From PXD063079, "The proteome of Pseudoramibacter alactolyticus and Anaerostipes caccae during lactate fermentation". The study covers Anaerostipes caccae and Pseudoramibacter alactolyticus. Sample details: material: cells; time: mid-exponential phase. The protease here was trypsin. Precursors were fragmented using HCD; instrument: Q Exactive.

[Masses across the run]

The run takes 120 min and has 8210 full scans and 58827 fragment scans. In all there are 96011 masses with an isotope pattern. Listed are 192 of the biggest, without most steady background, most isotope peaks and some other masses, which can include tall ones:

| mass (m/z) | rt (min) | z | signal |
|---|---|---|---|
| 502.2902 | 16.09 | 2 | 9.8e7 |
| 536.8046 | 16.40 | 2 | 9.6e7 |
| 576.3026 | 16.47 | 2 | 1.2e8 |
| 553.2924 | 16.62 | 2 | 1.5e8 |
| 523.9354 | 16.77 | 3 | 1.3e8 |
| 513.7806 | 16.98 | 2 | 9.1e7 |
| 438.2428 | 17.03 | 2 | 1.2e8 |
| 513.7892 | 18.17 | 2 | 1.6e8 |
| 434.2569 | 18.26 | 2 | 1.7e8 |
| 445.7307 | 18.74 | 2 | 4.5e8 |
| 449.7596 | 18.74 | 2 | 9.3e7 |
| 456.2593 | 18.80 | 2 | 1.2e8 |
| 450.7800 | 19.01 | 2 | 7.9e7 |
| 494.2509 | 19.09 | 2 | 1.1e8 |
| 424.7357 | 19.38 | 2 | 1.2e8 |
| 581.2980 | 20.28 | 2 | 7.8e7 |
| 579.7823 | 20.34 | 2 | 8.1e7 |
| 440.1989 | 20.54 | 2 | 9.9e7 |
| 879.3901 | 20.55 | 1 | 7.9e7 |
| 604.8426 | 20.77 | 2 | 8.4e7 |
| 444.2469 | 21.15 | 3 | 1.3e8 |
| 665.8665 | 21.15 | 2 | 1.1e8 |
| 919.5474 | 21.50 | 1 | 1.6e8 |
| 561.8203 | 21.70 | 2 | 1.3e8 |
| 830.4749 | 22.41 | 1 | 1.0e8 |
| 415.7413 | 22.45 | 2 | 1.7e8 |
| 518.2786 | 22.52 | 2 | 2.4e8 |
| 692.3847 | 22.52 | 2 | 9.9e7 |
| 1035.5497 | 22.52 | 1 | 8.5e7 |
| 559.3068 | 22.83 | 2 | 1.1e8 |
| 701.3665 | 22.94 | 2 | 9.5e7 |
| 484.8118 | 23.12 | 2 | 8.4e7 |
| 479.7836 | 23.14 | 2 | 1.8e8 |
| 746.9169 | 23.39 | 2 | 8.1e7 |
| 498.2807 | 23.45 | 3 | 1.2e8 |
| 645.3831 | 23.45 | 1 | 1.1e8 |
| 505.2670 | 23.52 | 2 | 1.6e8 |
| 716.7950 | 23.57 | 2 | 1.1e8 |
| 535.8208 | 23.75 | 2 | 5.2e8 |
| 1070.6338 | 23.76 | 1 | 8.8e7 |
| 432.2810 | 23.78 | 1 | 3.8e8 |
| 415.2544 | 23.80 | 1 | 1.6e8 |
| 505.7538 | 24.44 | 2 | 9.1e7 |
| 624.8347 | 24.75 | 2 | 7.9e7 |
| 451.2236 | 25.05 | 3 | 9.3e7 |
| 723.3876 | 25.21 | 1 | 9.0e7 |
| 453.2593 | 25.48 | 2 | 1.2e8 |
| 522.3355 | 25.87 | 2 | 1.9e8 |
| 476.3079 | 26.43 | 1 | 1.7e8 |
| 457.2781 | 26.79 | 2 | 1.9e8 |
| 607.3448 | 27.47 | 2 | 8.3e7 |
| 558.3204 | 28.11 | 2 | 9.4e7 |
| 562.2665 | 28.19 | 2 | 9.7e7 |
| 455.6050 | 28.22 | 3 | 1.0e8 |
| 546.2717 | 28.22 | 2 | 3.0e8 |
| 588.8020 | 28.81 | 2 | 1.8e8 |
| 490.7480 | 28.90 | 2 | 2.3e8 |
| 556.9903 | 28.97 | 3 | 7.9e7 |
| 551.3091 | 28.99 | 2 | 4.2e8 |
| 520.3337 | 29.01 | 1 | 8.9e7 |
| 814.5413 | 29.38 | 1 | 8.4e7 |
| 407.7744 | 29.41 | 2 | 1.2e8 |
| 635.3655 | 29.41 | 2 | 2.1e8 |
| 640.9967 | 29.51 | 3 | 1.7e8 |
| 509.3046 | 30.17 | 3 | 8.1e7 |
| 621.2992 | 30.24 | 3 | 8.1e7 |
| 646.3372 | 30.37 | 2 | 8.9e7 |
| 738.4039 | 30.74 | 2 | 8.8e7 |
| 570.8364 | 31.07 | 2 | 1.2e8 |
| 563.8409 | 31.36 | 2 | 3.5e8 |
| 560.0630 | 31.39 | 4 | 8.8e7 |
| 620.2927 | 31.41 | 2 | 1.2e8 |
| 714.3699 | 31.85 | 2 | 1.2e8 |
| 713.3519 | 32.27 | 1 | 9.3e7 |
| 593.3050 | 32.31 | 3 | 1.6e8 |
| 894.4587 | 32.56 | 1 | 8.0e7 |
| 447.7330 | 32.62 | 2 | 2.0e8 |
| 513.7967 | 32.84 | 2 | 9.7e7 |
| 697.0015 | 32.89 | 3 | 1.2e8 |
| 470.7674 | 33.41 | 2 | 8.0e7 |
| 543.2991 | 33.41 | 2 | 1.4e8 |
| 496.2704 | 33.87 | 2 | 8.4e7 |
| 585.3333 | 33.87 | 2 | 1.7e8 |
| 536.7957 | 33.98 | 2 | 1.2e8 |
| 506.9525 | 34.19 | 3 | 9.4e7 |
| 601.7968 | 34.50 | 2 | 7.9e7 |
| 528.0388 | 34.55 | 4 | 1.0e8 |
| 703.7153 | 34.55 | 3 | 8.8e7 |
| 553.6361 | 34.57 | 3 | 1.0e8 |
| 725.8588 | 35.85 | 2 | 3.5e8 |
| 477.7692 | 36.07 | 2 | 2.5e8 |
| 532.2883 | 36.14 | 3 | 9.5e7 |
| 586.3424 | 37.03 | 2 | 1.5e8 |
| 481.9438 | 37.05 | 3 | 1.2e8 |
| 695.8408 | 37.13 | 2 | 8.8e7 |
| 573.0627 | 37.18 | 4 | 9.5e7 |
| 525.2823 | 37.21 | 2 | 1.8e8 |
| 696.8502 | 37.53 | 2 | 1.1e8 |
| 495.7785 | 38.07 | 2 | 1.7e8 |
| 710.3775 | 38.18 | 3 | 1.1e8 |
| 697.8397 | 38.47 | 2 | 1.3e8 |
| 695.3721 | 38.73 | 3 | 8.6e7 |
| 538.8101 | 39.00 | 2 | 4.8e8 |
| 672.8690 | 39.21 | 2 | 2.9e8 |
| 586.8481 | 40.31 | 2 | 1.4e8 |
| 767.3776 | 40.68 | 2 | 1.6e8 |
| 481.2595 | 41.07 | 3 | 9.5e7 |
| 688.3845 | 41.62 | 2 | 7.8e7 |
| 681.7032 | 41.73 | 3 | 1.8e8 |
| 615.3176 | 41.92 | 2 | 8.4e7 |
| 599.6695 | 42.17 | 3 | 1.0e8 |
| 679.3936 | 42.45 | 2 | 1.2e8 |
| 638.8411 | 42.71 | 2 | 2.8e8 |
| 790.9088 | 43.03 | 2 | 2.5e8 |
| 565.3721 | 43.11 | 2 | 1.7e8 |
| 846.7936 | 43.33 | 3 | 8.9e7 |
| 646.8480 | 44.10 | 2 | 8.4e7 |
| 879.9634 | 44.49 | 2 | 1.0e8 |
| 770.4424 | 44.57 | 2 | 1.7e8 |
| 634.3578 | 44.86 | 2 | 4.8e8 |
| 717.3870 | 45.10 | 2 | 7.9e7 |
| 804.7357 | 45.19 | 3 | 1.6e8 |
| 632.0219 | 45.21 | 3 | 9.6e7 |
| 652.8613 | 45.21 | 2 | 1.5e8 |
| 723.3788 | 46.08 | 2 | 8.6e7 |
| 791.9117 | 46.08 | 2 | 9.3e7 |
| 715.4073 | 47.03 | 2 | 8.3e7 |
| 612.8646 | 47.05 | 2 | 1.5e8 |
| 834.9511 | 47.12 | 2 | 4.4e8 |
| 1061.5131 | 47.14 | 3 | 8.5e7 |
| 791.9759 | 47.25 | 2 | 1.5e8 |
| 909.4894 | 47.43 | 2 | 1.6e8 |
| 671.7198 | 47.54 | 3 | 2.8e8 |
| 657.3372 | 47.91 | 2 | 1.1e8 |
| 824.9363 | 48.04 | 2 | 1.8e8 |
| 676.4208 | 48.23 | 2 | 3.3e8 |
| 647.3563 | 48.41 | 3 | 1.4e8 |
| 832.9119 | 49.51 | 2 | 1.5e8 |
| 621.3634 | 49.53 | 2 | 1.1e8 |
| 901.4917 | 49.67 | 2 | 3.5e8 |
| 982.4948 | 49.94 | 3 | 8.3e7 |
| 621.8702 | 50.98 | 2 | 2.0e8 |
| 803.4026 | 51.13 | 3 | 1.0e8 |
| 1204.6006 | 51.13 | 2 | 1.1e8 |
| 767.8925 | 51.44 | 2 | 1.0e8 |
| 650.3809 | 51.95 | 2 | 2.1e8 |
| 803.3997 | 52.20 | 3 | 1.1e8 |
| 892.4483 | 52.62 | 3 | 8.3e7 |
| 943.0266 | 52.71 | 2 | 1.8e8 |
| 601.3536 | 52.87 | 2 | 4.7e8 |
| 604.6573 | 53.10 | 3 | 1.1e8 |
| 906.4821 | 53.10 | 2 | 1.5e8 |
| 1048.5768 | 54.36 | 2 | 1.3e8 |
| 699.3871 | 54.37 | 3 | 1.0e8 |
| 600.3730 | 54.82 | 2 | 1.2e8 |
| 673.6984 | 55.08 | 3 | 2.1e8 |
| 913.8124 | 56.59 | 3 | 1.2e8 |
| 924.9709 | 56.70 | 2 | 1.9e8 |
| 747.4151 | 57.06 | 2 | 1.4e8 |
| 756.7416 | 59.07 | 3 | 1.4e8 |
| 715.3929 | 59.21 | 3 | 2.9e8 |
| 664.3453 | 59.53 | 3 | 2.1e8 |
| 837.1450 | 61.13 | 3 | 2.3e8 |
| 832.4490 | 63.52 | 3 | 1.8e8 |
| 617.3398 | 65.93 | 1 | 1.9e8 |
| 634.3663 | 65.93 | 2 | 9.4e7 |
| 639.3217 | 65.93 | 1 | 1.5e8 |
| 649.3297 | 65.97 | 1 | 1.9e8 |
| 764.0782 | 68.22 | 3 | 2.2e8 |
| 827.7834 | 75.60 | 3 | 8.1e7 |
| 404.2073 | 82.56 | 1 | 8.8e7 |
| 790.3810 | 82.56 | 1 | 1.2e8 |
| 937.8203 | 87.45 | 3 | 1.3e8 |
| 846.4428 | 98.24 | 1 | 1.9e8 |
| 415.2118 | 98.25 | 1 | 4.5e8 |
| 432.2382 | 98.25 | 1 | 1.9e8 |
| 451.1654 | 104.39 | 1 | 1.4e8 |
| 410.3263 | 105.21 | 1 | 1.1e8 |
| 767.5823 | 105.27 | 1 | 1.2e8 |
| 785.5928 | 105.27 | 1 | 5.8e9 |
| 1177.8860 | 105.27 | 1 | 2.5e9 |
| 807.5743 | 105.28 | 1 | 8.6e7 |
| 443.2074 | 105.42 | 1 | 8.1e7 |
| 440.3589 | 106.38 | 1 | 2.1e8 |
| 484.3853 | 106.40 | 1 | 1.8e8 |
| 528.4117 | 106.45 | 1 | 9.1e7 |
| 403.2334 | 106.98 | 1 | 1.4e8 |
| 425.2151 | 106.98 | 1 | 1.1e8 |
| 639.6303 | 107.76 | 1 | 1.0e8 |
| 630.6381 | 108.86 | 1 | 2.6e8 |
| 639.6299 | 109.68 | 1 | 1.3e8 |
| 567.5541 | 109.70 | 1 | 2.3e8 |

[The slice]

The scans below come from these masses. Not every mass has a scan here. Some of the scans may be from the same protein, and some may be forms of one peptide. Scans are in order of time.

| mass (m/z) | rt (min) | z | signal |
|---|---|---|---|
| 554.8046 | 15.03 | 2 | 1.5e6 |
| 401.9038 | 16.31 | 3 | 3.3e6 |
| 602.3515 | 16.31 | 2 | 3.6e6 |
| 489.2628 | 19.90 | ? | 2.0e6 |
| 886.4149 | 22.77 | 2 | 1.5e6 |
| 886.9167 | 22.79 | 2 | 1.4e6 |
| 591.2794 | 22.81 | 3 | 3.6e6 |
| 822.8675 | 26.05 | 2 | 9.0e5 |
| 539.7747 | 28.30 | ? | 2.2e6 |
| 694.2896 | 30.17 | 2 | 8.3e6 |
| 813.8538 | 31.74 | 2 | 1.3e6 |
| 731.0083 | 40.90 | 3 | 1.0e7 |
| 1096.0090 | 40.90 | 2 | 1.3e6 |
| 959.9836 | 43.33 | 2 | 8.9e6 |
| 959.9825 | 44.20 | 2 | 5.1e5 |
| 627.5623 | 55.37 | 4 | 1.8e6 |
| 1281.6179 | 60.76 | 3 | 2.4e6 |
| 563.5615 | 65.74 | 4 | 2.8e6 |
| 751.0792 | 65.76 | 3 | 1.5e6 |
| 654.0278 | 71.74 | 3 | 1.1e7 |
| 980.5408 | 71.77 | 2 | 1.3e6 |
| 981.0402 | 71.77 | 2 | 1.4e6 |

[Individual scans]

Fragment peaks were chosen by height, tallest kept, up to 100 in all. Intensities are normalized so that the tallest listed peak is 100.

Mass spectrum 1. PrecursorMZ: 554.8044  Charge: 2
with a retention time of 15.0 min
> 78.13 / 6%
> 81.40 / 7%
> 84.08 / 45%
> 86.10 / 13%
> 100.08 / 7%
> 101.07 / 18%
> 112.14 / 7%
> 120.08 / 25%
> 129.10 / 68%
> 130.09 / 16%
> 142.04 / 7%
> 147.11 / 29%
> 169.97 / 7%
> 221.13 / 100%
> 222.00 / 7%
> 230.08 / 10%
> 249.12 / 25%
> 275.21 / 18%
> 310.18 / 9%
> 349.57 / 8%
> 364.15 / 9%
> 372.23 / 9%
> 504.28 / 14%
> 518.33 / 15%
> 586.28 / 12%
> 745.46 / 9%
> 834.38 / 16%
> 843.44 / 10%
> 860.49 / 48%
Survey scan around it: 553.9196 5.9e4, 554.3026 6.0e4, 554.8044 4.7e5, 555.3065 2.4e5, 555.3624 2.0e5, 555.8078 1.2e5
Potential peptides:
  TFDNIKDKK, probability 0.99
Protein: ABC transporter, substrate-binding protein, family 3 (ANACAC_00234, B0M9L5, Anaerostipes caccae)
Peak labels:
* 147.11 = y1
* 275.21 = y2
* 518.33 = y4
* 745.46 = y6
* 860.49 = y7
* 504.28 = y8(2+)
* 249.12 = b2
* 364.15 = b3
* 129.10 = y1-18
* 130.09 = y1-17
* 372.23 = y3-18
* 221.13 = a2
* 230.08 = int(DN)
* 84.08 = imm(K-17)
* 86.10 = imm(L/I)
* 120.08 = imm(F)

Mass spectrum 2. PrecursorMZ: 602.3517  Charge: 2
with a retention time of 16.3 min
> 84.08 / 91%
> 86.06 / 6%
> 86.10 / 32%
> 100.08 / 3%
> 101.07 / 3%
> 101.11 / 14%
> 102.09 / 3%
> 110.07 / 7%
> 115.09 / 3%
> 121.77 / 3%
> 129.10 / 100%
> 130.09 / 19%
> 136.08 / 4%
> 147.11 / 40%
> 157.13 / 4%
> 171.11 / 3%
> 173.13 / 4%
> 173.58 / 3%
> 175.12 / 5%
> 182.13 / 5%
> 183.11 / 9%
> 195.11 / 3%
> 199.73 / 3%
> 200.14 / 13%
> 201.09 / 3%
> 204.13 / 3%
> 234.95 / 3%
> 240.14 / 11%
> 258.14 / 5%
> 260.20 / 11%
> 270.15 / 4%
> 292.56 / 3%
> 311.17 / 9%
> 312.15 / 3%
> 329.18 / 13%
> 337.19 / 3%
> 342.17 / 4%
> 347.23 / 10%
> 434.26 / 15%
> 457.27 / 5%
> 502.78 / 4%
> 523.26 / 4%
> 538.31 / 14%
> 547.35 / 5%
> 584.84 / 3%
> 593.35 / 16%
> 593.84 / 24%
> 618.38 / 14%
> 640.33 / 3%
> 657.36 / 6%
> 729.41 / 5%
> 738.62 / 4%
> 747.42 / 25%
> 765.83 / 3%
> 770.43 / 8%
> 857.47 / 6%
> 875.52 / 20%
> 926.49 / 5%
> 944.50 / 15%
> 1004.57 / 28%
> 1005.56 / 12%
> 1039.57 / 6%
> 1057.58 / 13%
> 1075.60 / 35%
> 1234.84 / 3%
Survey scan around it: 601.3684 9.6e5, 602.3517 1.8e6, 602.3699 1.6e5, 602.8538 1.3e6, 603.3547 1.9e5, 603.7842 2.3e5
Potential peptides:
  KAEKEALSSLK, probability 0.99
Protein: ABC transporter, substrate-binding protein, family 3 (ANACAC_00234, B0M9L5, Anaerostipes caccae)
Peak labels:
* 147.11 = y1
* 260.20 = y2
* 347.23 = y3
* 434.26 = y4
* 547.35 = y5
* 618.38 = y6
* 747.42 = y7
* 875.52 = y8
* 1004.57 = y9
* 502.78 = y9(2+)
* 1075.60 = y10
* 538.31 = y10(2+)
* 200.14 = b2
* 329.18 = b3
* 457.27 = b4
* 657.36 = b6
* 770.43 = b7
* 857.47 = b8
* 944.50 = b9
* 1057.58 = b10
* 129.10 = y1-18
* 130.09 = y1-17
* 729.41 = y7-18
* 182.13 = b2-18
* 183.11 = b2-17
* 311.17 = b3-18
* 312.15 = b3-17
* 640.33 = b6-17
* 926.49 = b9-18
* 1039.57 = b10-18
* 101.11 = a1
* 593.35 = parent-18(2+)
* 593.84 = parent-17(2+)
* 201.09 = int(AE)
* 240.14 = int(EK-18)
* 258.14 = int(EK)
* 84.08 = imm(K-17)
* 86.10 = imm(L/I)

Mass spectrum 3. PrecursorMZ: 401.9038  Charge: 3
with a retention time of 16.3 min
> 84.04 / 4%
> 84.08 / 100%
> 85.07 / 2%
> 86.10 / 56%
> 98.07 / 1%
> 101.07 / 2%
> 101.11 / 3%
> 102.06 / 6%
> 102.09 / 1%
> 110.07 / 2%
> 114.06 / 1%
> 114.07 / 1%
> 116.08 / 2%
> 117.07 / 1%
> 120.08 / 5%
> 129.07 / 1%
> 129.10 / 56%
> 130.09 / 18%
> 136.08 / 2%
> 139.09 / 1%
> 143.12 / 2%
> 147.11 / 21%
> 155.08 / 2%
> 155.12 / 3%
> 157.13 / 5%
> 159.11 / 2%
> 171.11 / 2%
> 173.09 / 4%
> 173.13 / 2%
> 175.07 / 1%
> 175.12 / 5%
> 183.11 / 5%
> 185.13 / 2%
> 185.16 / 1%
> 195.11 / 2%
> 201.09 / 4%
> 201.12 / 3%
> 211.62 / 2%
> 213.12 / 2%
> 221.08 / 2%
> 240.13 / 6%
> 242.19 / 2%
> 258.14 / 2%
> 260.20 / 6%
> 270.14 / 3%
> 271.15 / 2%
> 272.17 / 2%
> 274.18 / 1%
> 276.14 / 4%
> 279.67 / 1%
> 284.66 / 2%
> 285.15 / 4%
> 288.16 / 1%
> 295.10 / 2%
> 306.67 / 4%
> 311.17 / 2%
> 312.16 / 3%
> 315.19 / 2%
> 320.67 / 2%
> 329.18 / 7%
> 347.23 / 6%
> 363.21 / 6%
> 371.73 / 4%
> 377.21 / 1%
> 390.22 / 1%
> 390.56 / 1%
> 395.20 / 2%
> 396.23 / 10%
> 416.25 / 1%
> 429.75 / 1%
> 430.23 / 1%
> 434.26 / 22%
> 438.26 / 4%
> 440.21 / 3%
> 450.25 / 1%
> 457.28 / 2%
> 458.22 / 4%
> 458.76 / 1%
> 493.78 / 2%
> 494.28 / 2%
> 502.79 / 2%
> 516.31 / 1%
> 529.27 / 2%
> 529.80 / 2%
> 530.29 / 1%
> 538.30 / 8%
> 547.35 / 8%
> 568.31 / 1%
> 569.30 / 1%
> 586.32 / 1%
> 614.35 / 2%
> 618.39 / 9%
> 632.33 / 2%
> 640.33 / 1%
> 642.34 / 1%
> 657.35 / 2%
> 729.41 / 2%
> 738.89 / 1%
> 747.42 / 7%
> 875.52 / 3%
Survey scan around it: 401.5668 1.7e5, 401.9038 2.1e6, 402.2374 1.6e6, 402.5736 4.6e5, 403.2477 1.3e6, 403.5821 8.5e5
The same neutral mass as scan 2, in a different charge state and at about the same time. Recurring here: that scan's y3, y4, y5, y6, y7, y8, y9(2+) and y10(2+).
Potential peptides:
  KAEKEALSSLK, probability 0.99
Protein: ABC transporter, substrate-binding protein, family 3 (ANACAC_00234, B0M9L5, Anaerostipes caccae)
Peak labels:
* 147.11 = y1
* 260.20 = y2
* 347.23 = y3
* 434.26 = y4
* 547.35 = y5
* 618.39 = y6
* 747.42 = y7
* 875.52 = y8
* 438.26 = y8(2+)
* 502.79 = y9(2+)
* 538.30 = y10(2+)
* 329.18 = b3
* 457.28 = b4
* 586.32 = b5
* 657.35 = b6
* 129.10 = y1-18
* 130.09 = y1-17
* 242.19 = y2-18
* 416.25 = y4-18
* 729.41 = y7-18
* 429.75 = y8-17(2+)
* 493.78 = y9-18(2+)
* 529.80 = y10-17(2+)
* 183.11 = b2-17
* 311.17 = b3-18
* 312.16 = b3-17
* 568.31 = b5-18
* 284.66 = b5-18(2+)
* 285.15 = b5-17(2+)
* 640.33 = b6-17
* 320.67 = b6-17(2+)
* 377.21 = b7-17(2+)
* 101.11 = a1
* 396.23 = parent-17(3+)
* 157.13 = int(AL-28)
* 173.09 = int(AE-28)
* 173.13 = int(LS-28)
* 175.07 = int(SS)
* 185.13 = int(AL)
* 201.09 = int(AE)
* 201.12 = int(LS)
* 240.13 = int(EK-18)
* 258.14 = int(EK)
* 270.14 = int(LSS-18)
* 288.16 = int(LSS)
* 458.22 = int(AEKE)
* 84.04 = imm(E-18)
* 84.08 = imm(K-17)
* 86.10 = imm(L/I)
* 102.06 = imm(E)
* 494.28 = y9-18(2+) iso1

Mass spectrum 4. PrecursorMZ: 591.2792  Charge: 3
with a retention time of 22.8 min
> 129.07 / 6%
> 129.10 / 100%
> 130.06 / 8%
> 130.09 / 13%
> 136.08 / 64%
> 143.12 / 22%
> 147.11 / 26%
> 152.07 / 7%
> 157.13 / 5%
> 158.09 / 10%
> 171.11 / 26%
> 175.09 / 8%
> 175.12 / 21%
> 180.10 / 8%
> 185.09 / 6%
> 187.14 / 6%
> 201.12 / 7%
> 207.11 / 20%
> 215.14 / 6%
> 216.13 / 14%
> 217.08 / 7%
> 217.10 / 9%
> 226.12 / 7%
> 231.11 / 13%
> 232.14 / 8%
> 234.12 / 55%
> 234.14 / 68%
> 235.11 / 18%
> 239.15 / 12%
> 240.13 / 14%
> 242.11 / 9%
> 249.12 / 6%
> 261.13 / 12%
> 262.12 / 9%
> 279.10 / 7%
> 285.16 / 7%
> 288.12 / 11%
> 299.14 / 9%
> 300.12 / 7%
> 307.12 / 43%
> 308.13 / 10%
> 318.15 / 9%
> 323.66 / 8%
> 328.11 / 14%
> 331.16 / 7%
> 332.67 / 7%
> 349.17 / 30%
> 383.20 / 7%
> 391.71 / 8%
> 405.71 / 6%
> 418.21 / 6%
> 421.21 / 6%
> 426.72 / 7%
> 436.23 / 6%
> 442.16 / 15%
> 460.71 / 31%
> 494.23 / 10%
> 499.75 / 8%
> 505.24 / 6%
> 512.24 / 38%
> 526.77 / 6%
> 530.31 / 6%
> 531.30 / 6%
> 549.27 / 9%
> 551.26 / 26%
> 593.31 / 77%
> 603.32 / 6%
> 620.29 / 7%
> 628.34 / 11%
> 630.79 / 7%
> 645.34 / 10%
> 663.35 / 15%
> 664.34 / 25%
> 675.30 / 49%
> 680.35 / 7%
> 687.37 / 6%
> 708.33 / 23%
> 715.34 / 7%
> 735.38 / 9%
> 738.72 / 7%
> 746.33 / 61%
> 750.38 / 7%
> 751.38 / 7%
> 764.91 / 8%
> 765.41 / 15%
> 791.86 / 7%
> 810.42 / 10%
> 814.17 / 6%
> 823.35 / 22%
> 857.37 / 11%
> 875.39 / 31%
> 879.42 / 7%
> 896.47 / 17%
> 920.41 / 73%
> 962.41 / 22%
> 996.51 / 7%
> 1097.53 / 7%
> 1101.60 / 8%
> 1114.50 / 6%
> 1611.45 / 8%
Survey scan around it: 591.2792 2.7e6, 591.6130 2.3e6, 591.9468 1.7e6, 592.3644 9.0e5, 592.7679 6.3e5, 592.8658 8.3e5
Potential peptides:
  KQKYDFSEAYYDSK, probability 0.99
Protein: ABC transporter, substrate-binding protein, family 3 (ANACAC_00234, B0M9L5, Anaerostipes caccae)
Peak labels:
* 147.11 = y1
* 234.14 = y2
* 349.17 = y3
* 175.09 = y3(2+)
* 512.24 = y4
* 675.30 = y5
* 746.33 = y6
* 875.39 = y7
* 962.41 = y8
* 663.35 = b5
* 810.42 = b6
* 405.71 = b6(2+)
* 1097.53 = b9
* 549.27 = b9(2+)
* 630.79 = b10(2+)
* 129.10 = y1-18
* 130.09 = y1-17
* 216.13 = y2-18
* 331.16 = y3-18
* 494.23 = y4-18
* 857.37 = y7-18
* 239.15 = b2-18
* 240.13 = b2-17
* 530.31 = b4-18
* 531.30 = b4-17
* 645.34 = b5-18
* 323.66 = b5-17(2+)
* 879.42 = b7-18
* 505.24 = b8-17(2+)
* 288.12 = int(SEA)
* 442.16 = int(YYD)
* 136.08 = imm(Y)

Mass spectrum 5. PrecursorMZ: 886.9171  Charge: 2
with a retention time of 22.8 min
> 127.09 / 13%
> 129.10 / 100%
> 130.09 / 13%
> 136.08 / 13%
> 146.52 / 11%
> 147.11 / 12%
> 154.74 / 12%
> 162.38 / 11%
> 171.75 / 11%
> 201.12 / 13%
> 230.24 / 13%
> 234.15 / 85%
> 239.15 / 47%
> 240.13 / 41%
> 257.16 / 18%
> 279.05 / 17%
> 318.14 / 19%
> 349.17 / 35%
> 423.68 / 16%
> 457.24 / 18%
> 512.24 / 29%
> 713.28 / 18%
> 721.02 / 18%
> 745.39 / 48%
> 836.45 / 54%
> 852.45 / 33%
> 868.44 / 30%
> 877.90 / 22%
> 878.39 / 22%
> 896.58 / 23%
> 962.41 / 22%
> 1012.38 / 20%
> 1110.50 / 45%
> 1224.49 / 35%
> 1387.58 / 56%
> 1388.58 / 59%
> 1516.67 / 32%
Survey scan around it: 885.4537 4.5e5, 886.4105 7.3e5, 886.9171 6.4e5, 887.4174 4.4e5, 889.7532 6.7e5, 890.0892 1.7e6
Potential peptides:
  KQKYDFSEAYYDSK with an M+1 precursor, probability 0.99
Protein: ABC transporter, substrate-binding protein, family 3 (ANACAC_00234, B0M9L5, Anaerostipes caccae)
Peak labels:
* 147.11 = y1
* 234.15 = y2
* 349.17 = y3
* 512.24 = y4
* 962.41 = y8
* 1224.49 = y10
* 1387.58 = y11
* 257.16 = b2
* 129.10 = y1-18
* 130.09 = y1-17
* 239.15 = b2-18
* 240.13 = b2-17
* 877.90 = parent-17(2+)
* 136.08 = imm(Y)
* 1388.58 = y11 iso1

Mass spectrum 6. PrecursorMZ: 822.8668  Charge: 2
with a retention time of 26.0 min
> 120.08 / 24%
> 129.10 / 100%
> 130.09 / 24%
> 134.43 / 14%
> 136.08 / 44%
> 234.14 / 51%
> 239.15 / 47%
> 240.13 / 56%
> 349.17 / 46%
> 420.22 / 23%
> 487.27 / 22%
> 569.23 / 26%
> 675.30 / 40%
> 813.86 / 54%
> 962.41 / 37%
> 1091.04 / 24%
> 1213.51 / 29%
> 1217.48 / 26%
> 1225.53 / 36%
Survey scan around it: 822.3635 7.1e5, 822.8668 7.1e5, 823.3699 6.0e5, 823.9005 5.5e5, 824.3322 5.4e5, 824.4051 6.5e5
Potential peptides:
  QKYDFSEAYYDSK with an M+1 precursor, probability 0.90
Protein: ABC transporter, substrate-binding protein, family 3 (ANACAC_00234, B0M9L5, Anaerostipes caccae)
Peak labels:
* 234.14 = y2
* 349.17 = y3
* 675.30 = y5
* 962.41 = y8
* 420.22 = b3
* 129.10 = y1-18
* 130.09 = y1-17
* 239.15 = b2-18
* 240.13 = b2-17
* 813.86 = parent-17(2+)
* 120.08 = imm(F)
* 136.08 = imm(Y)

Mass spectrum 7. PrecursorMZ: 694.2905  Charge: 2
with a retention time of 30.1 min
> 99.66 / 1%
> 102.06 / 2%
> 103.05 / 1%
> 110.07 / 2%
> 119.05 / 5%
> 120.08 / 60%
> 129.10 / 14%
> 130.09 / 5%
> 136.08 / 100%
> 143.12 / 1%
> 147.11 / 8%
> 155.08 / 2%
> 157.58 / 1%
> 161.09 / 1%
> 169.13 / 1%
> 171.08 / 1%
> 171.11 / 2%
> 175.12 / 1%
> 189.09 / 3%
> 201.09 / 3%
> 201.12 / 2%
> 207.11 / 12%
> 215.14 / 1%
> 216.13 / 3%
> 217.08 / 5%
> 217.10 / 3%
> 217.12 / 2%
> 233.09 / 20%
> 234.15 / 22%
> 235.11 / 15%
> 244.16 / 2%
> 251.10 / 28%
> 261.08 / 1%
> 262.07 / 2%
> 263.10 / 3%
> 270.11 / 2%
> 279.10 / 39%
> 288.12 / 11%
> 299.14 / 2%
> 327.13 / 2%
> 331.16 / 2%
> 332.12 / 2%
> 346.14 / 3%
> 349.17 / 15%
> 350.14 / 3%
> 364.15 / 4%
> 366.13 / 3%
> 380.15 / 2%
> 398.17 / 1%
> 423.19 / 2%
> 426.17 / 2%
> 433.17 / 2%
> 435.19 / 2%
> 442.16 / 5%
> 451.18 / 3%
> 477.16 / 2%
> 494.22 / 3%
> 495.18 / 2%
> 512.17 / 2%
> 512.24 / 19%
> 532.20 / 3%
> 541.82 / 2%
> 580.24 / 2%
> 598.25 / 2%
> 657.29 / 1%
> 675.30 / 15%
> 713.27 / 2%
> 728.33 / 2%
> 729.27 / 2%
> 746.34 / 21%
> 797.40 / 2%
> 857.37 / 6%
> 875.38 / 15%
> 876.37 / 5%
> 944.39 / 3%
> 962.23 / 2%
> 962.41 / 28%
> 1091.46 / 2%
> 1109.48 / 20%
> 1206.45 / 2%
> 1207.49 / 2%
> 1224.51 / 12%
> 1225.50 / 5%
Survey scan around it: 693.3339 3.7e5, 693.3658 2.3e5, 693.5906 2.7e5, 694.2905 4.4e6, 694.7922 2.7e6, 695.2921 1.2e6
Compared with scan 4, this peptide measures about 384.25 Da lighter. Shared peaks include scan 4's y1, y2, y3, y4, y5, y6, y7 and y8. Shifted by that mass: that scan's b5 to 279.10 (b2 here), b6 to 426.17 (b3 here).
Potential peptides:
  YDFSEAYYDSK, probability 0.99
Protein: ABC transporter, substrate-binding protein, family 3 (ANACAC_00234, B0M9L5, Anaerostipes caccae)
Peak labels:
* 147.11 = y1
* 234.15 = y2
* 349.17 = y3
* 512.24 = y4
* 675.30 = y5
* 746.34 = y6
* 875.38 = y7
* 962.41 = y8
* 1109.48 = y9
* 1224.51 = y10
* 279.10 = b2
* 426.17 = b3
* 129.10 = y1-18
* 130.09 = y1-17
* 216.13 = y2-18
* 217.12 = y2-17
* 331.16 = y3-18
* 494.22 = y4-18
* 657.29 = y5-18
* 728.33 = y6-18
* 857.37 = y7-18
* 944.39 = y8-18
* 1091.46 = y9-18
* 261.08 = b2-18
* 251.10 = a2
* 398.17 = a3
* 189.09 = int(SE-28)
* 201.09 = int(EA)
* 207.11 = int(FS-28)
* 217.08 = int(SE)
* 235.11 = int(FS)
* 263.10 = int(DF)
* 270.11 = int(SEA-18)
* 288.12 = int(SEA)
* 299.14 = int(YY-28)
* 327.13 = int(YY)
* 332.12 = int(DFS-18)
* 346.14 = int(FSE-18)
* 350.14 = int(DFS)
* 364.15 = int(FSE)
* 366.13 = int(YDS)
* 435.19 = int(FSEA)
* 442.16 = int(YYD)
* 451.18 = int(SEAY)
* 102.06 = imm(E)
* 120.08 = imm(F)
* 136.08 = imm(Y)

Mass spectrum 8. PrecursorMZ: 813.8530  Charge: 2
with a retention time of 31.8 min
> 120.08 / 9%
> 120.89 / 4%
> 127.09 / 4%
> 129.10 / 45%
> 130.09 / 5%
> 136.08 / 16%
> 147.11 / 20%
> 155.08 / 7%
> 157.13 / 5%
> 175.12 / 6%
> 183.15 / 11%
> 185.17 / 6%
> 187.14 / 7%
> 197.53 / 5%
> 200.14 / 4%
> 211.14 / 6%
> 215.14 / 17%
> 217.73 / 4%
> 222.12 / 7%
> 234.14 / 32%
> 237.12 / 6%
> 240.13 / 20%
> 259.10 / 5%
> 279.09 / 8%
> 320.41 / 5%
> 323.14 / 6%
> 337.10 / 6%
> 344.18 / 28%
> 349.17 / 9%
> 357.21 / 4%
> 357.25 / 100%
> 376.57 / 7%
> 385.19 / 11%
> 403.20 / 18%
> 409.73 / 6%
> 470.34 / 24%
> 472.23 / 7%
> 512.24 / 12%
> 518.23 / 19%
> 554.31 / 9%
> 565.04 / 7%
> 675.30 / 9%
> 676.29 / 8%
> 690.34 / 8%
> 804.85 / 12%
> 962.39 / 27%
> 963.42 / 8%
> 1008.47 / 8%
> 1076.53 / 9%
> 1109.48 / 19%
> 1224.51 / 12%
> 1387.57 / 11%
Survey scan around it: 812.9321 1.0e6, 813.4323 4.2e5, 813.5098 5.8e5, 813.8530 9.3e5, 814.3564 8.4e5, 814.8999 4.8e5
Against scan 4, the neutral mass is about 145.12 Da lighter. Shared peaks include that scan's y1, y2, y3, y4, y5 and y8. Moved by the same mass: that scan's b5 to 518.23 (b4 here).
Potential peptides:
  (-17.03)-QKYDFSEAYYDSK, probability 0.99
Protein: ABC transporter, substrate-binding protein, family 3 (ANACAC_00234, B0M9L5, Anaerostipes caccae)
Peak labels:
* 147.11 = y1
* 234.14 = y2
* 349.17 = y3
* 512.24 = y4
* 675.30 = y5
* 962.39 = y8
* 1109.48 = y9
* 1224.51 = y10
* 1387.57 = y11
* 240.13 = b2
* 403.20 = b3
* 518.23 = b4
* 129.10 = y1-18
* 130.09 = y1-17
* 222.12 = b2-18
* 385.19 = b3-18
* 804.85 = parent-18(2+)
* 120.08 = imm(F)
* 136.08 = imm(Y)

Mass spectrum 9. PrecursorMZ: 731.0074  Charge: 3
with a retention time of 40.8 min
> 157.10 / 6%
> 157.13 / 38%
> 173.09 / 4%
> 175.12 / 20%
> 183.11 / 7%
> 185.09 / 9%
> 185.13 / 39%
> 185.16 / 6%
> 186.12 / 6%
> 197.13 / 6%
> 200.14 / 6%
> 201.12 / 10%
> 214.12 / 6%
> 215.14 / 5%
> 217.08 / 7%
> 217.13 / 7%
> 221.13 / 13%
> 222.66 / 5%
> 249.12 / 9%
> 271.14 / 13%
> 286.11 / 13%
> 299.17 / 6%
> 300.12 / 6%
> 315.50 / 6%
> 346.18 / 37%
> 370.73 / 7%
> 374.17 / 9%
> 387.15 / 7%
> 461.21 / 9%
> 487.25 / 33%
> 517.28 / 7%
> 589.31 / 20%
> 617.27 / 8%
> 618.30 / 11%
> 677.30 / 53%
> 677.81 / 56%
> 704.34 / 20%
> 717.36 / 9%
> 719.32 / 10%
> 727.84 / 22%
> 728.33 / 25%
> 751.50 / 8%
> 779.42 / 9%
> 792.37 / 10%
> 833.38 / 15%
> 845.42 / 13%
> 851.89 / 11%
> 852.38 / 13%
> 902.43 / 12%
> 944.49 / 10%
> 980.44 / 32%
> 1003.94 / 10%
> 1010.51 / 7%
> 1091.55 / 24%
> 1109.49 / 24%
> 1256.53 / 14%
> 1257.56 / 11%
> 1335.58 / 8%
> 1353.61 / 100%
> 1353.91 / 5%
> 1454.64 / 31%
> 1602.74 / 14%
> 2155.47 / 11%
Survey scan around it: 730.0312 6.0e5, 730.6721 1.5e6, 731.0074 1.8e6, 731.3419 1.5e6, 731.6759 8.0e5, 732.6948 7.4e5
Potential peptides:
  IASDTTFTPFEFEDKDGNR with an M+1 precursor, probability 0.99
Protein: ABC transporter, substrate-binding protein, family 3 (ANACAC_00234, B0M9L5, Anaerostipes caccae)
Peak labels:
* 175.12 = y1
* 346.18 = y3
* 461.21 = y4
* 589.31 = y5
* 704.34 = y6
* 833.38 = y7
* 980.44 = y8
* 1109.49 = y9
* 1256.53 = y10
* 1353.61 = y11
* 677.30 = y11(2+)
* 1454.64 = y12
* 727.84 = y12(2+)
* 851.89 = y14(2+)
* 185.13 = b2
* 1335.58 = y11-18
* 719.32 = y12-17(2+)
* 792.37 = y13-18(2+)
* 157.13 = a2
* 217.08 = int(DT)
* 221.13 = int(TF-28)
* 249.12 = int(TF)
* 374.17 = int(PFE)
* 677.81 = y11(2+) iso1
* 728.33 = y12(2+) iso1

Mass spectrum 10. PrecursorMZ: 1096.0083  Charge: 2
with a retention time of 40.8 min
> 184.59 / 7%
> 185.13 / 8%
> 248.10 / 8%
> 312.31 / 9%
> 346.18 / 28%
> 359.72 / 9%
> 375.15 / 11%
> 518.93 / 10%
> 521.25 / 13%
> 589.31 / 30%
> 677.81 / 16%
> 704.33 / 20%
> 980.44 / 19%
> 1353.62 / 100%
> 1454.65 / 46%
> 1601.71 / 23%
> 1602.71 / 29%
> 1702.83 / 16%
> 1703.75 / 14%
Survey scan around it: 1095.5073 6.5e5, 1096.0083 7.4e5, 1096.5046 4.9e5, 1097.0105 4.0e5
Potential peptides:
  IASDTTFTPFEFEDKDGNR with an M+1 precursor, probability 0.90
Protein: ABC transporter, substrate-binding protein, family 3 (ANACAC_00234, B0M9L5, Anaerostipes caccae)
Peak labels:
* 346.18 = y3
* 589.31 = y5
* 704.33 = y6
* 980.44 = y8
* 1353.62 = y11
* 1454.65 = y12
* 185.13 = b2
* 1601.71 = b14
* 375.15 = int(ASDT)
* 1602.71 = b14 iso1

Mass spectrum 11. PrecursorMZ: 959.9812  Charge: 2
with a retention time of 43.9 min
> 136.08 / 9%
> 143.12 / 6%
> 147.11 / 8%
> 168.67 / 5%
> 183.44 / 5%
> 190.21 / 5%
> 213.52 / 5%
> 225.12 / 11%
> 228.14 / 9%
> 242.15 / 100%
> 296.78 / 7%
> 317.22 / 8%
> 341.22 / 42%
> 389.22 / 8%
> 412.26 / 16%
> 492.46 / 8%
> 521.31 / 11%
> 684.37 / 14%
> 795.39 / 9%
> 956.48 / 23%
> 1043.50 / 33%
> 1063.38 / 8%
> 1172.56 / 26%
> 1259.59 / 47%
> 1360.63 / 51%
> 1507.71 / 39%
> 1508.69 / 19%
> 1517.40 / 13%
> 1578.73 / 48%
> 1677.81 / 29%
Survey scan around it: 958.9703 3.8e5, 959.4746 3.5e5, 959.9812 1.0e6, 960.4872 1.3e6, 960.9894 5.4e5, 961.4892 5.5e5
Potential peptides:
  LQVAFTSESGSQYGFAVK, probability 0.99
Protein: ABC transporter, substrate-binding protein, family 3 (ANACAC_00234, B0M9L5, Anaerostipes caccae)
Peak labels:
* 147.11 = y1
* 317.22 = y3
* 521.31 = y5
* 684.37 = y6
* 956.48 = y9
* 1043.50 = y10
* 1172.56 = y11
* 1259.59 = y12
* 1360.63 = y13
* 1507.71 = y14
* 1578.73 = y15
* 1677.81 = y16
* 242.15 = b2
* 341.22 = b3
* 412.26 = b4
* 225.12 = b2-17
* 228.14 = int(QV)
* 136.08 = imm(Y)

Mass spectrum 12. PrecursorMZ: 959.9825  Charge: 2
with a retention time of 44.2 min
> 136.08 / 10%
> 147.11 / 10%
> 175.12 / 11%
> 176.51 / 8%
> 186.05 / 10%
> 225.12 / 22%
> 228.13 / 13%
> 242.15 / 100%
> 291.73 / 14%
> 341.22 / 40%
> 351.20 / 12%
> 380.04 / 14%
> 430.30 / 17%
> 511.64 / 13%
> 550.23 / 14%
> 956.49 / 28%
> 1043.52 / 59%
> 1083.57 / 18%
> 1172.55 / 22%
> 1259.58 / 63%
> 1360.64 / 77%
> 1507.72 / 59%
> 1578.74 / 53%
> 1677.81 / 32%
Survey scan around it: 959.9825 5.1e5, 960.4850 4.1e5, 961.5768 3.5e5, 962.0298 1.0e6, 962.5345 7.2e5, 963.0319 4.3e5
The same precursor as scan 11 and at about the same time. Recurring here: scan 11's y9, y10, y11, y12, y13, y14, y15 and y16.
Potential peptides:
  LQVAFTSESGSQYGFAVK, probability 0.99
Protein: ABC transporter, substrate-binding protein, family 3 (ANACAC_00234, B0M9L5, Anaerostipes caccae)
Peak labels:
* 147.11 = y1
* 956.49 = y9
* 1043.52 = y10
* 1172.55 = y11
* 1259.58 = y12
* 1360.64 = y13
* 1507.72 = y14
* 1578.74 = y15
* 1677.81 = y16
* 242.15 = b2
* 341.22 = b3
* 225.12 = b2-17
* 228.13 = int(QV)
* 136.08 = imm(Y)

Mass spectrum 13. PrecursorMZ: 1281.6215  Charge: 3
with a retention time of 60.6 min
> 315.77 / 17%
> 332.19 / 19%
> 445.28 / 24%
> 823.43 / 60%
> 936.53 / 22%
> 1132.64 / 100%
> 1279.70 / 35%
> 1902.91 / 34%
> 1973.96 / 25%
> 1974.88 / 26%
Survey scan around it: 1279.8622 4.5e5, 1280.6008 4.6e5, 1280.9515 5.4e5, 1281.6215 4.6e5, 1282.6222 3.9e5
Potential peptides:
  QFKDSPTM(+15.99)YQAVLTGNAAAC(+57.02)FEDFPVISYQIGQK with an M+2 precursor, probability 0.50
  QFKDSP(+15.99)TMYQAVLTGNAAAC(+57.02)FEDFPVISYQIGQK with an M+2 precursor, probability 0.05
  anything else, probability 0.45
Protein: ABC transporter, substrate-binding protein, family 3 (ANACAC_00234, B0M9L5, Anaerostipes caccae), if the peptide is right
Peak labels for the first candidate:
* 332.19 = y3
* 445.28 = y4
* 823.43 = y7
* 936.53 = y8
* 1132.64 = y10
* 1279.70 = y11

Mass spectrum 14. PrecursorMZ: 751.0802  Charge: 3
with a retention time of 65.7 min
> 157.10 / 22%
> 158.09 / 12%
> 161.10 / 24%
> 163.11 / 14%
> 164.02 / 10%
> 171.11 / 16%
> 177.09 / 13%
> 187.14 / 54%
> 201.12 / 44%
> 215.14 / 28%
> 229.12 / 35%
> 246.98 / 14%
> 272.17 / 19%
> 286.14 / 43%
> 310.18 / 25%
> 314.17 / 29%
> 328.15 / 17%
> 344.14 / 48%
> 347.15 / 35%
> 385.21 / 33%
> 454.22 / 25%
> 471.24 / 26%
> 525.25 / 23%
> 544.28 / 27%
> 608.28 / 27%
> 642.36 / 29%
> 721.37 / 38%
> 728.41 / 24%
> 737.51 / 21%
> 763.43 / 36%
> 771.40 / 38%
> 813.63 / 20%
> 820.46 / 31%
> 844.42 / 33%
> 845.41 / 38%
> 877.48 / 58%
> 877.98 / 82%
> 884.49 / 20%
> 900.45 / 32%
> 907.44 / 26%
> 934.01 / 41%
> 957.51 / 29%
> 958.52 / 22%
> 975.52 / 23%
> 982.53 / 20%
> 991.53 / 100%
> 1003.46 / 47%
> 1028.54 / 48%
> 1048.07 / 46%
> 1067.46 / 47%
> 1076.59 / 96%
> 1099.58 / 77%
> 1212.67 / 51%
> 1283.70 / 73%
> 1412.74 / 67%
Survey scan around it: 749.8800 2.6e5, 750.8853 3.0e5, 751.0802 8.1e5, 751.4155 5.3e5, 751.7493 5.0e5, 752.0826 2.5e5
Potential peptides:
  VGIDLDLLEAIAKEEGFKYK, probability 0.99
Protein: ABC transporter, substrate-binding protein, family 3 (ANACAC_00234, B0M9L5, Anaerostipes caccae)
Peak labels:
* 310.18 = y2
* 642.36 = y5
* 771.40 = y6
* 900.45 = y7
* 1028.54 = y8
* 1099.58 = y9
* 1212.67 = y10
* 1283.70 = y11
* 1412.74 = y12
* 763.43 = y13(2+)
* 877.48 = y15(2+)
* 934.01 = y16(2+)
* 991.53 = y17(2+)
* 1048.07 = y18(2+)
* 1076.59 = y19(2+)
* 157.10 = b2
* 385.21 = b4
* 982.53 = y17-18(2+)
* 171.11 = int(GI)
* 201.12 = int(ID-28)
* 229.12 = int(ID)
* 286.14 = int(GID)
* 314.17 = int(LEA)
* 344.14 = int(DLD)
* 877.98 = y15(2+) iso1

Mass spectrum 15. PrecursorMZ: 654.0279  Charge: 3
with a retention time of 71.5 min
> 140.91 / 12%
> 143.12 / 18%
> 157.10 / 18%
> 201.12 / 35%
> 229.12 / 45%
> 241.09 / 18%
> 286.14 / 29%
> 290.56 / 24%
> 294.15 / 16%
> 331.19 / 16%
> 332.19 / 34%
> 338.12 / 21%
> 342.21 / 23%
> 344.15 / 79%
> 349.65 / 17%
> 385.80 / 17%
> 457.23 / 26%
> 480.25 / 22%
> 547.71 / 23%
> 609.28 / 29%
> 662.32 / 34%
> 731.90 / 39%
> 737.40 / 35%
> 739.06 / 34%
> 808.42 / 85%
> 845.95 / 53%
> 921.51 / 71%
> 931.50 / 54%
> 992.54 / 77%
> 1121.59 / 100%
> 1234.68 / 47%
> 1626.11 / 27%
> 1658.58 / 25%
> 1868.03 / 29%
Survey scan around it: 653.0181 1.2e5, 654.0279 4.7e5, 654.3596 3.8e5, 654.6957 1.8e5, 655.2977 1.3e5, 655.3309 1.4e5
Against scan 14, this peptide measures about 291.16 Da lighter. Recurring here: scan 14's b2. Moved by the same mass: scan 14's y6 to 480.25 (y4 here), y7 to 609.28 (y5 here), y9 to 808.42 (y7 here), y10 to 921.51 (y8 here), y11 to 992.54 (y9 here).
Potential peptides:
  VGIDLDLLEAIAKEEGFK, probability 0.99
Protein: ABC transporter, substrate-binding protein, family 3 (ANACAC_00234, B0M9L5, Anaerostipes caccae)
Peak labels:
* 480.25 = y4
* 609.28 = y5
* 808.42 = y7
* 921.51 = y8
* 992.54 = y9
* 1121.59 = y10
* 1234.68 = y11
* 731.90 = y13(2+)
* 845.95 = y15(2+)
* 157.10 = b2
* 201.12 = int(ID-28)
* 229.12 = int(ID)
* 286.14 = int(GID)
* 342.21 = int(IDL)
* 344.15 = int(DLD)
* 457.23 = int(IDLD)

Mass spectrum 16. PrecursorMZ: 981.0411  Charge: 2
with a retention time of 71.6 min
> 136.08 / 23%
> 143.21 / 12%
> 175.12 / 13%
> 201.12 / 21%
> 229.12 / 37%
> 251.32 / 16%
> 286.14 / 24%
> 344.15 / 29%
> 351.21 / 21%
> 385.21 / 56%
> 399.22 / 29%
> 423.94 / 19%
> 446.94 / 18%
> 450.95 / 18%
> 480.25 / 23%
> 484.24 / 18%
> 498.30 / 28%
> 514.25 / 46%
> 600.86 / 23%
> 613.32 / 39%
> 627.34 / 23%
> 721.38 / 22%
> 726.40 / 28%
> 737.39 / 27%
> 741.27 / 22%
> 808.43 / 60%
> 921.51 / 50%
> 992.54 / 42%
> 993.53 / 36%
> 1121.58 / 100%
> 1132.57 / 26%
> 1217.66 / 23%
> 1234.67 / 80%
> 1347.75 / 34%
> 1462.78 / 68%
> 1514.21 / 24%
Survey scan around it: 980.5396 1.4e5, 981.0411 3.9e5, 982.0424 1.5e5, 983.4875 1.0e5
Potential peptides:
  VGIDLDLLEAIAKEEGFK with an M+1 precursor, probability 0.99
Protein: ABC transporter, substrate-binding protein, family 3 (ANACAC_00234, B0M9L5, Anaerostipes caccae)
Peak labels:
* 351.21 = y3
* 480.25 = y4
* 737.39 = y6
* 808.43 = y7
* 921.51 = y8
* 992.54 = y9
* 1121.58 = y10
* 1234.67 = y11
* 1347.75 = y12
* 1462.78 = y13
* 385.21 = b4
* 498.30 = b5
* 613.32 = b6
* 726.40 = b7
* 1217.66 = y11-17
* 201.12 = int(ID-28)
* 229.12 = int(ID)
* 286.14 = int(GID)
* 344.15 = int(DLD)
* 399.22 = int(GIDL)

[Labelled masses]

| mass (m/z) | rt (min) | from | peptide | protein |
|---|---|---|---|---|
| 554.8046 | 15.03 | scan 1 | TFDNIKDKK | ABC transporter, substrate-binding protein, family 3 (B0M9L5) |
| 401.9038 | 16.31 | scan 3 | KAEKEALSSLK | ABC transporter, substrate-binding protein, family 3 (B0M9L5) |
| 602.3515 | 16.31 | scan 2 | KAEKEALSSLK | ABC transporter, substrate-binding protein, family 3 (B0M9L5) |
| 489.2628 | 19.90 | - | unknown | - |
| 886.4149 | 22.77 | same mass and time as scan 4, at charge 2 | KQKYDFSEAYYDSK | ABC transporter, substrate-binding protein, family 3 (B0M9L5) |
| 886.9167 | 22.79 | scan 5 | KQKYDFSEAYYDSK with an M+1 precursor | ABC transporter, substrate-binding protein, family 3 (B0M9L5) |
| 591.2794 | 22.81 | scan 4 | KQKYDFSEAYYDSK | ABC transporter, substrate-binding protein, family 3 (B0M9L5) |
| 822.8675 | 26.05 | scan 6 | QKYDFSEAYYDSK with an M+1 precursor | ABC transporter, substrate-binding protein, family 3 (B0M9L5) |
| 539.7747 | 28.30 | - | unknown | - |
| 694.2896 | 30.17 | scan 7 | YDFSEAYYDSK | ABC transporter, substrate-binding protein, family 3 (B0M9L5) |
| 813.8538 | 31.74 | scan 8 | (-17.03)-QKYDFSEAYYDSK | ABC transporter, substrate-binding protein, family 3 (B0M9L5) |
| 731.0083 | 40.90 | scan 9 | IASDTTFTPFEFEDKDGNR with an M+1 precursor | ABC transporter, substrate-binding protein, family 3 (B0M9L5) |
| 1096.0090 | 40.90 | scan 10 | IASDTTFTPFEFEDKDGNR with an M+1 precursor | ABC transporter, substrate-binding protein, family 3 (B0M9L5) |
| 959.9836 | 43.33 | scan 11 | LQVAFTSESGSQYGFAVK | ABC transporter, substrate-binding protein, family 3 (B0M9L5) |
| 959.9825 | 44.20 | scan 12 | LQVAFTSESGSQYGFAVK | ABC transporter, substrate-binding protein, family 3 (B0M9L5) |
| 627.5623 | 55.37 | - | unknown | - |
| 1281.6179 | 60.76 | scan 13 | QFKDSPTM(+15.99)YQAVLTGNAAAC(+57.02)FEDFPVISYQIGQK with an M+2 precursor (uncertain) | ABC transporter, substrate-binding protein, family 3 (B0M9L5), if the peptide is right |
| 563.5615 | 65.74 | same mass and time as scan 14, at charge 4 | VGIDLDLLEAIAKEEGFKYK | ABC transporter, substrate-binding protein, family 3 (B0M9L5) |
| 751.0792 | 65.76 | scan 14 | VGIDLDLLEAIAKEEGFKYK | ABC transporter, substrate-binding protein, family 3 (B0M9L5) |
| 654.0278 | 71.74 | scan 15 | VGIDLDLLEAIAKEEGFK | ABC transporter, substrate-binding protein, family 3 (B0M9L5) |
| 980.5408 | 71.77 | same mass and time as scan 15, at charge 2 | VGIDLDLLEAIAKEEGFK | ABC transporter, substrate-binding protein, family 3 (B0M9L5) |
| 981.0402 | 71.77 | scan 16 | VGIDLDLLEAIAKEEGFK with an M+1 precursor | ABC transporter, substrate-binding protein, family 3 (B0M9L5) |

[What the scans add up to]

- Scans 1, 2, 3, 4, 5, 6, 7, 8, 9, 10, 11, 12, 14, 15 and 16: 9 peptides of ABC transporter, substrate-binding protein, family 3 (ANACAC_00234, B0M9L5, Anaerostipes caccae). These scans cover residues 37-75, 107-120, 131-150 and 216-233 of its 268 residues. Scan 13 may belong here too.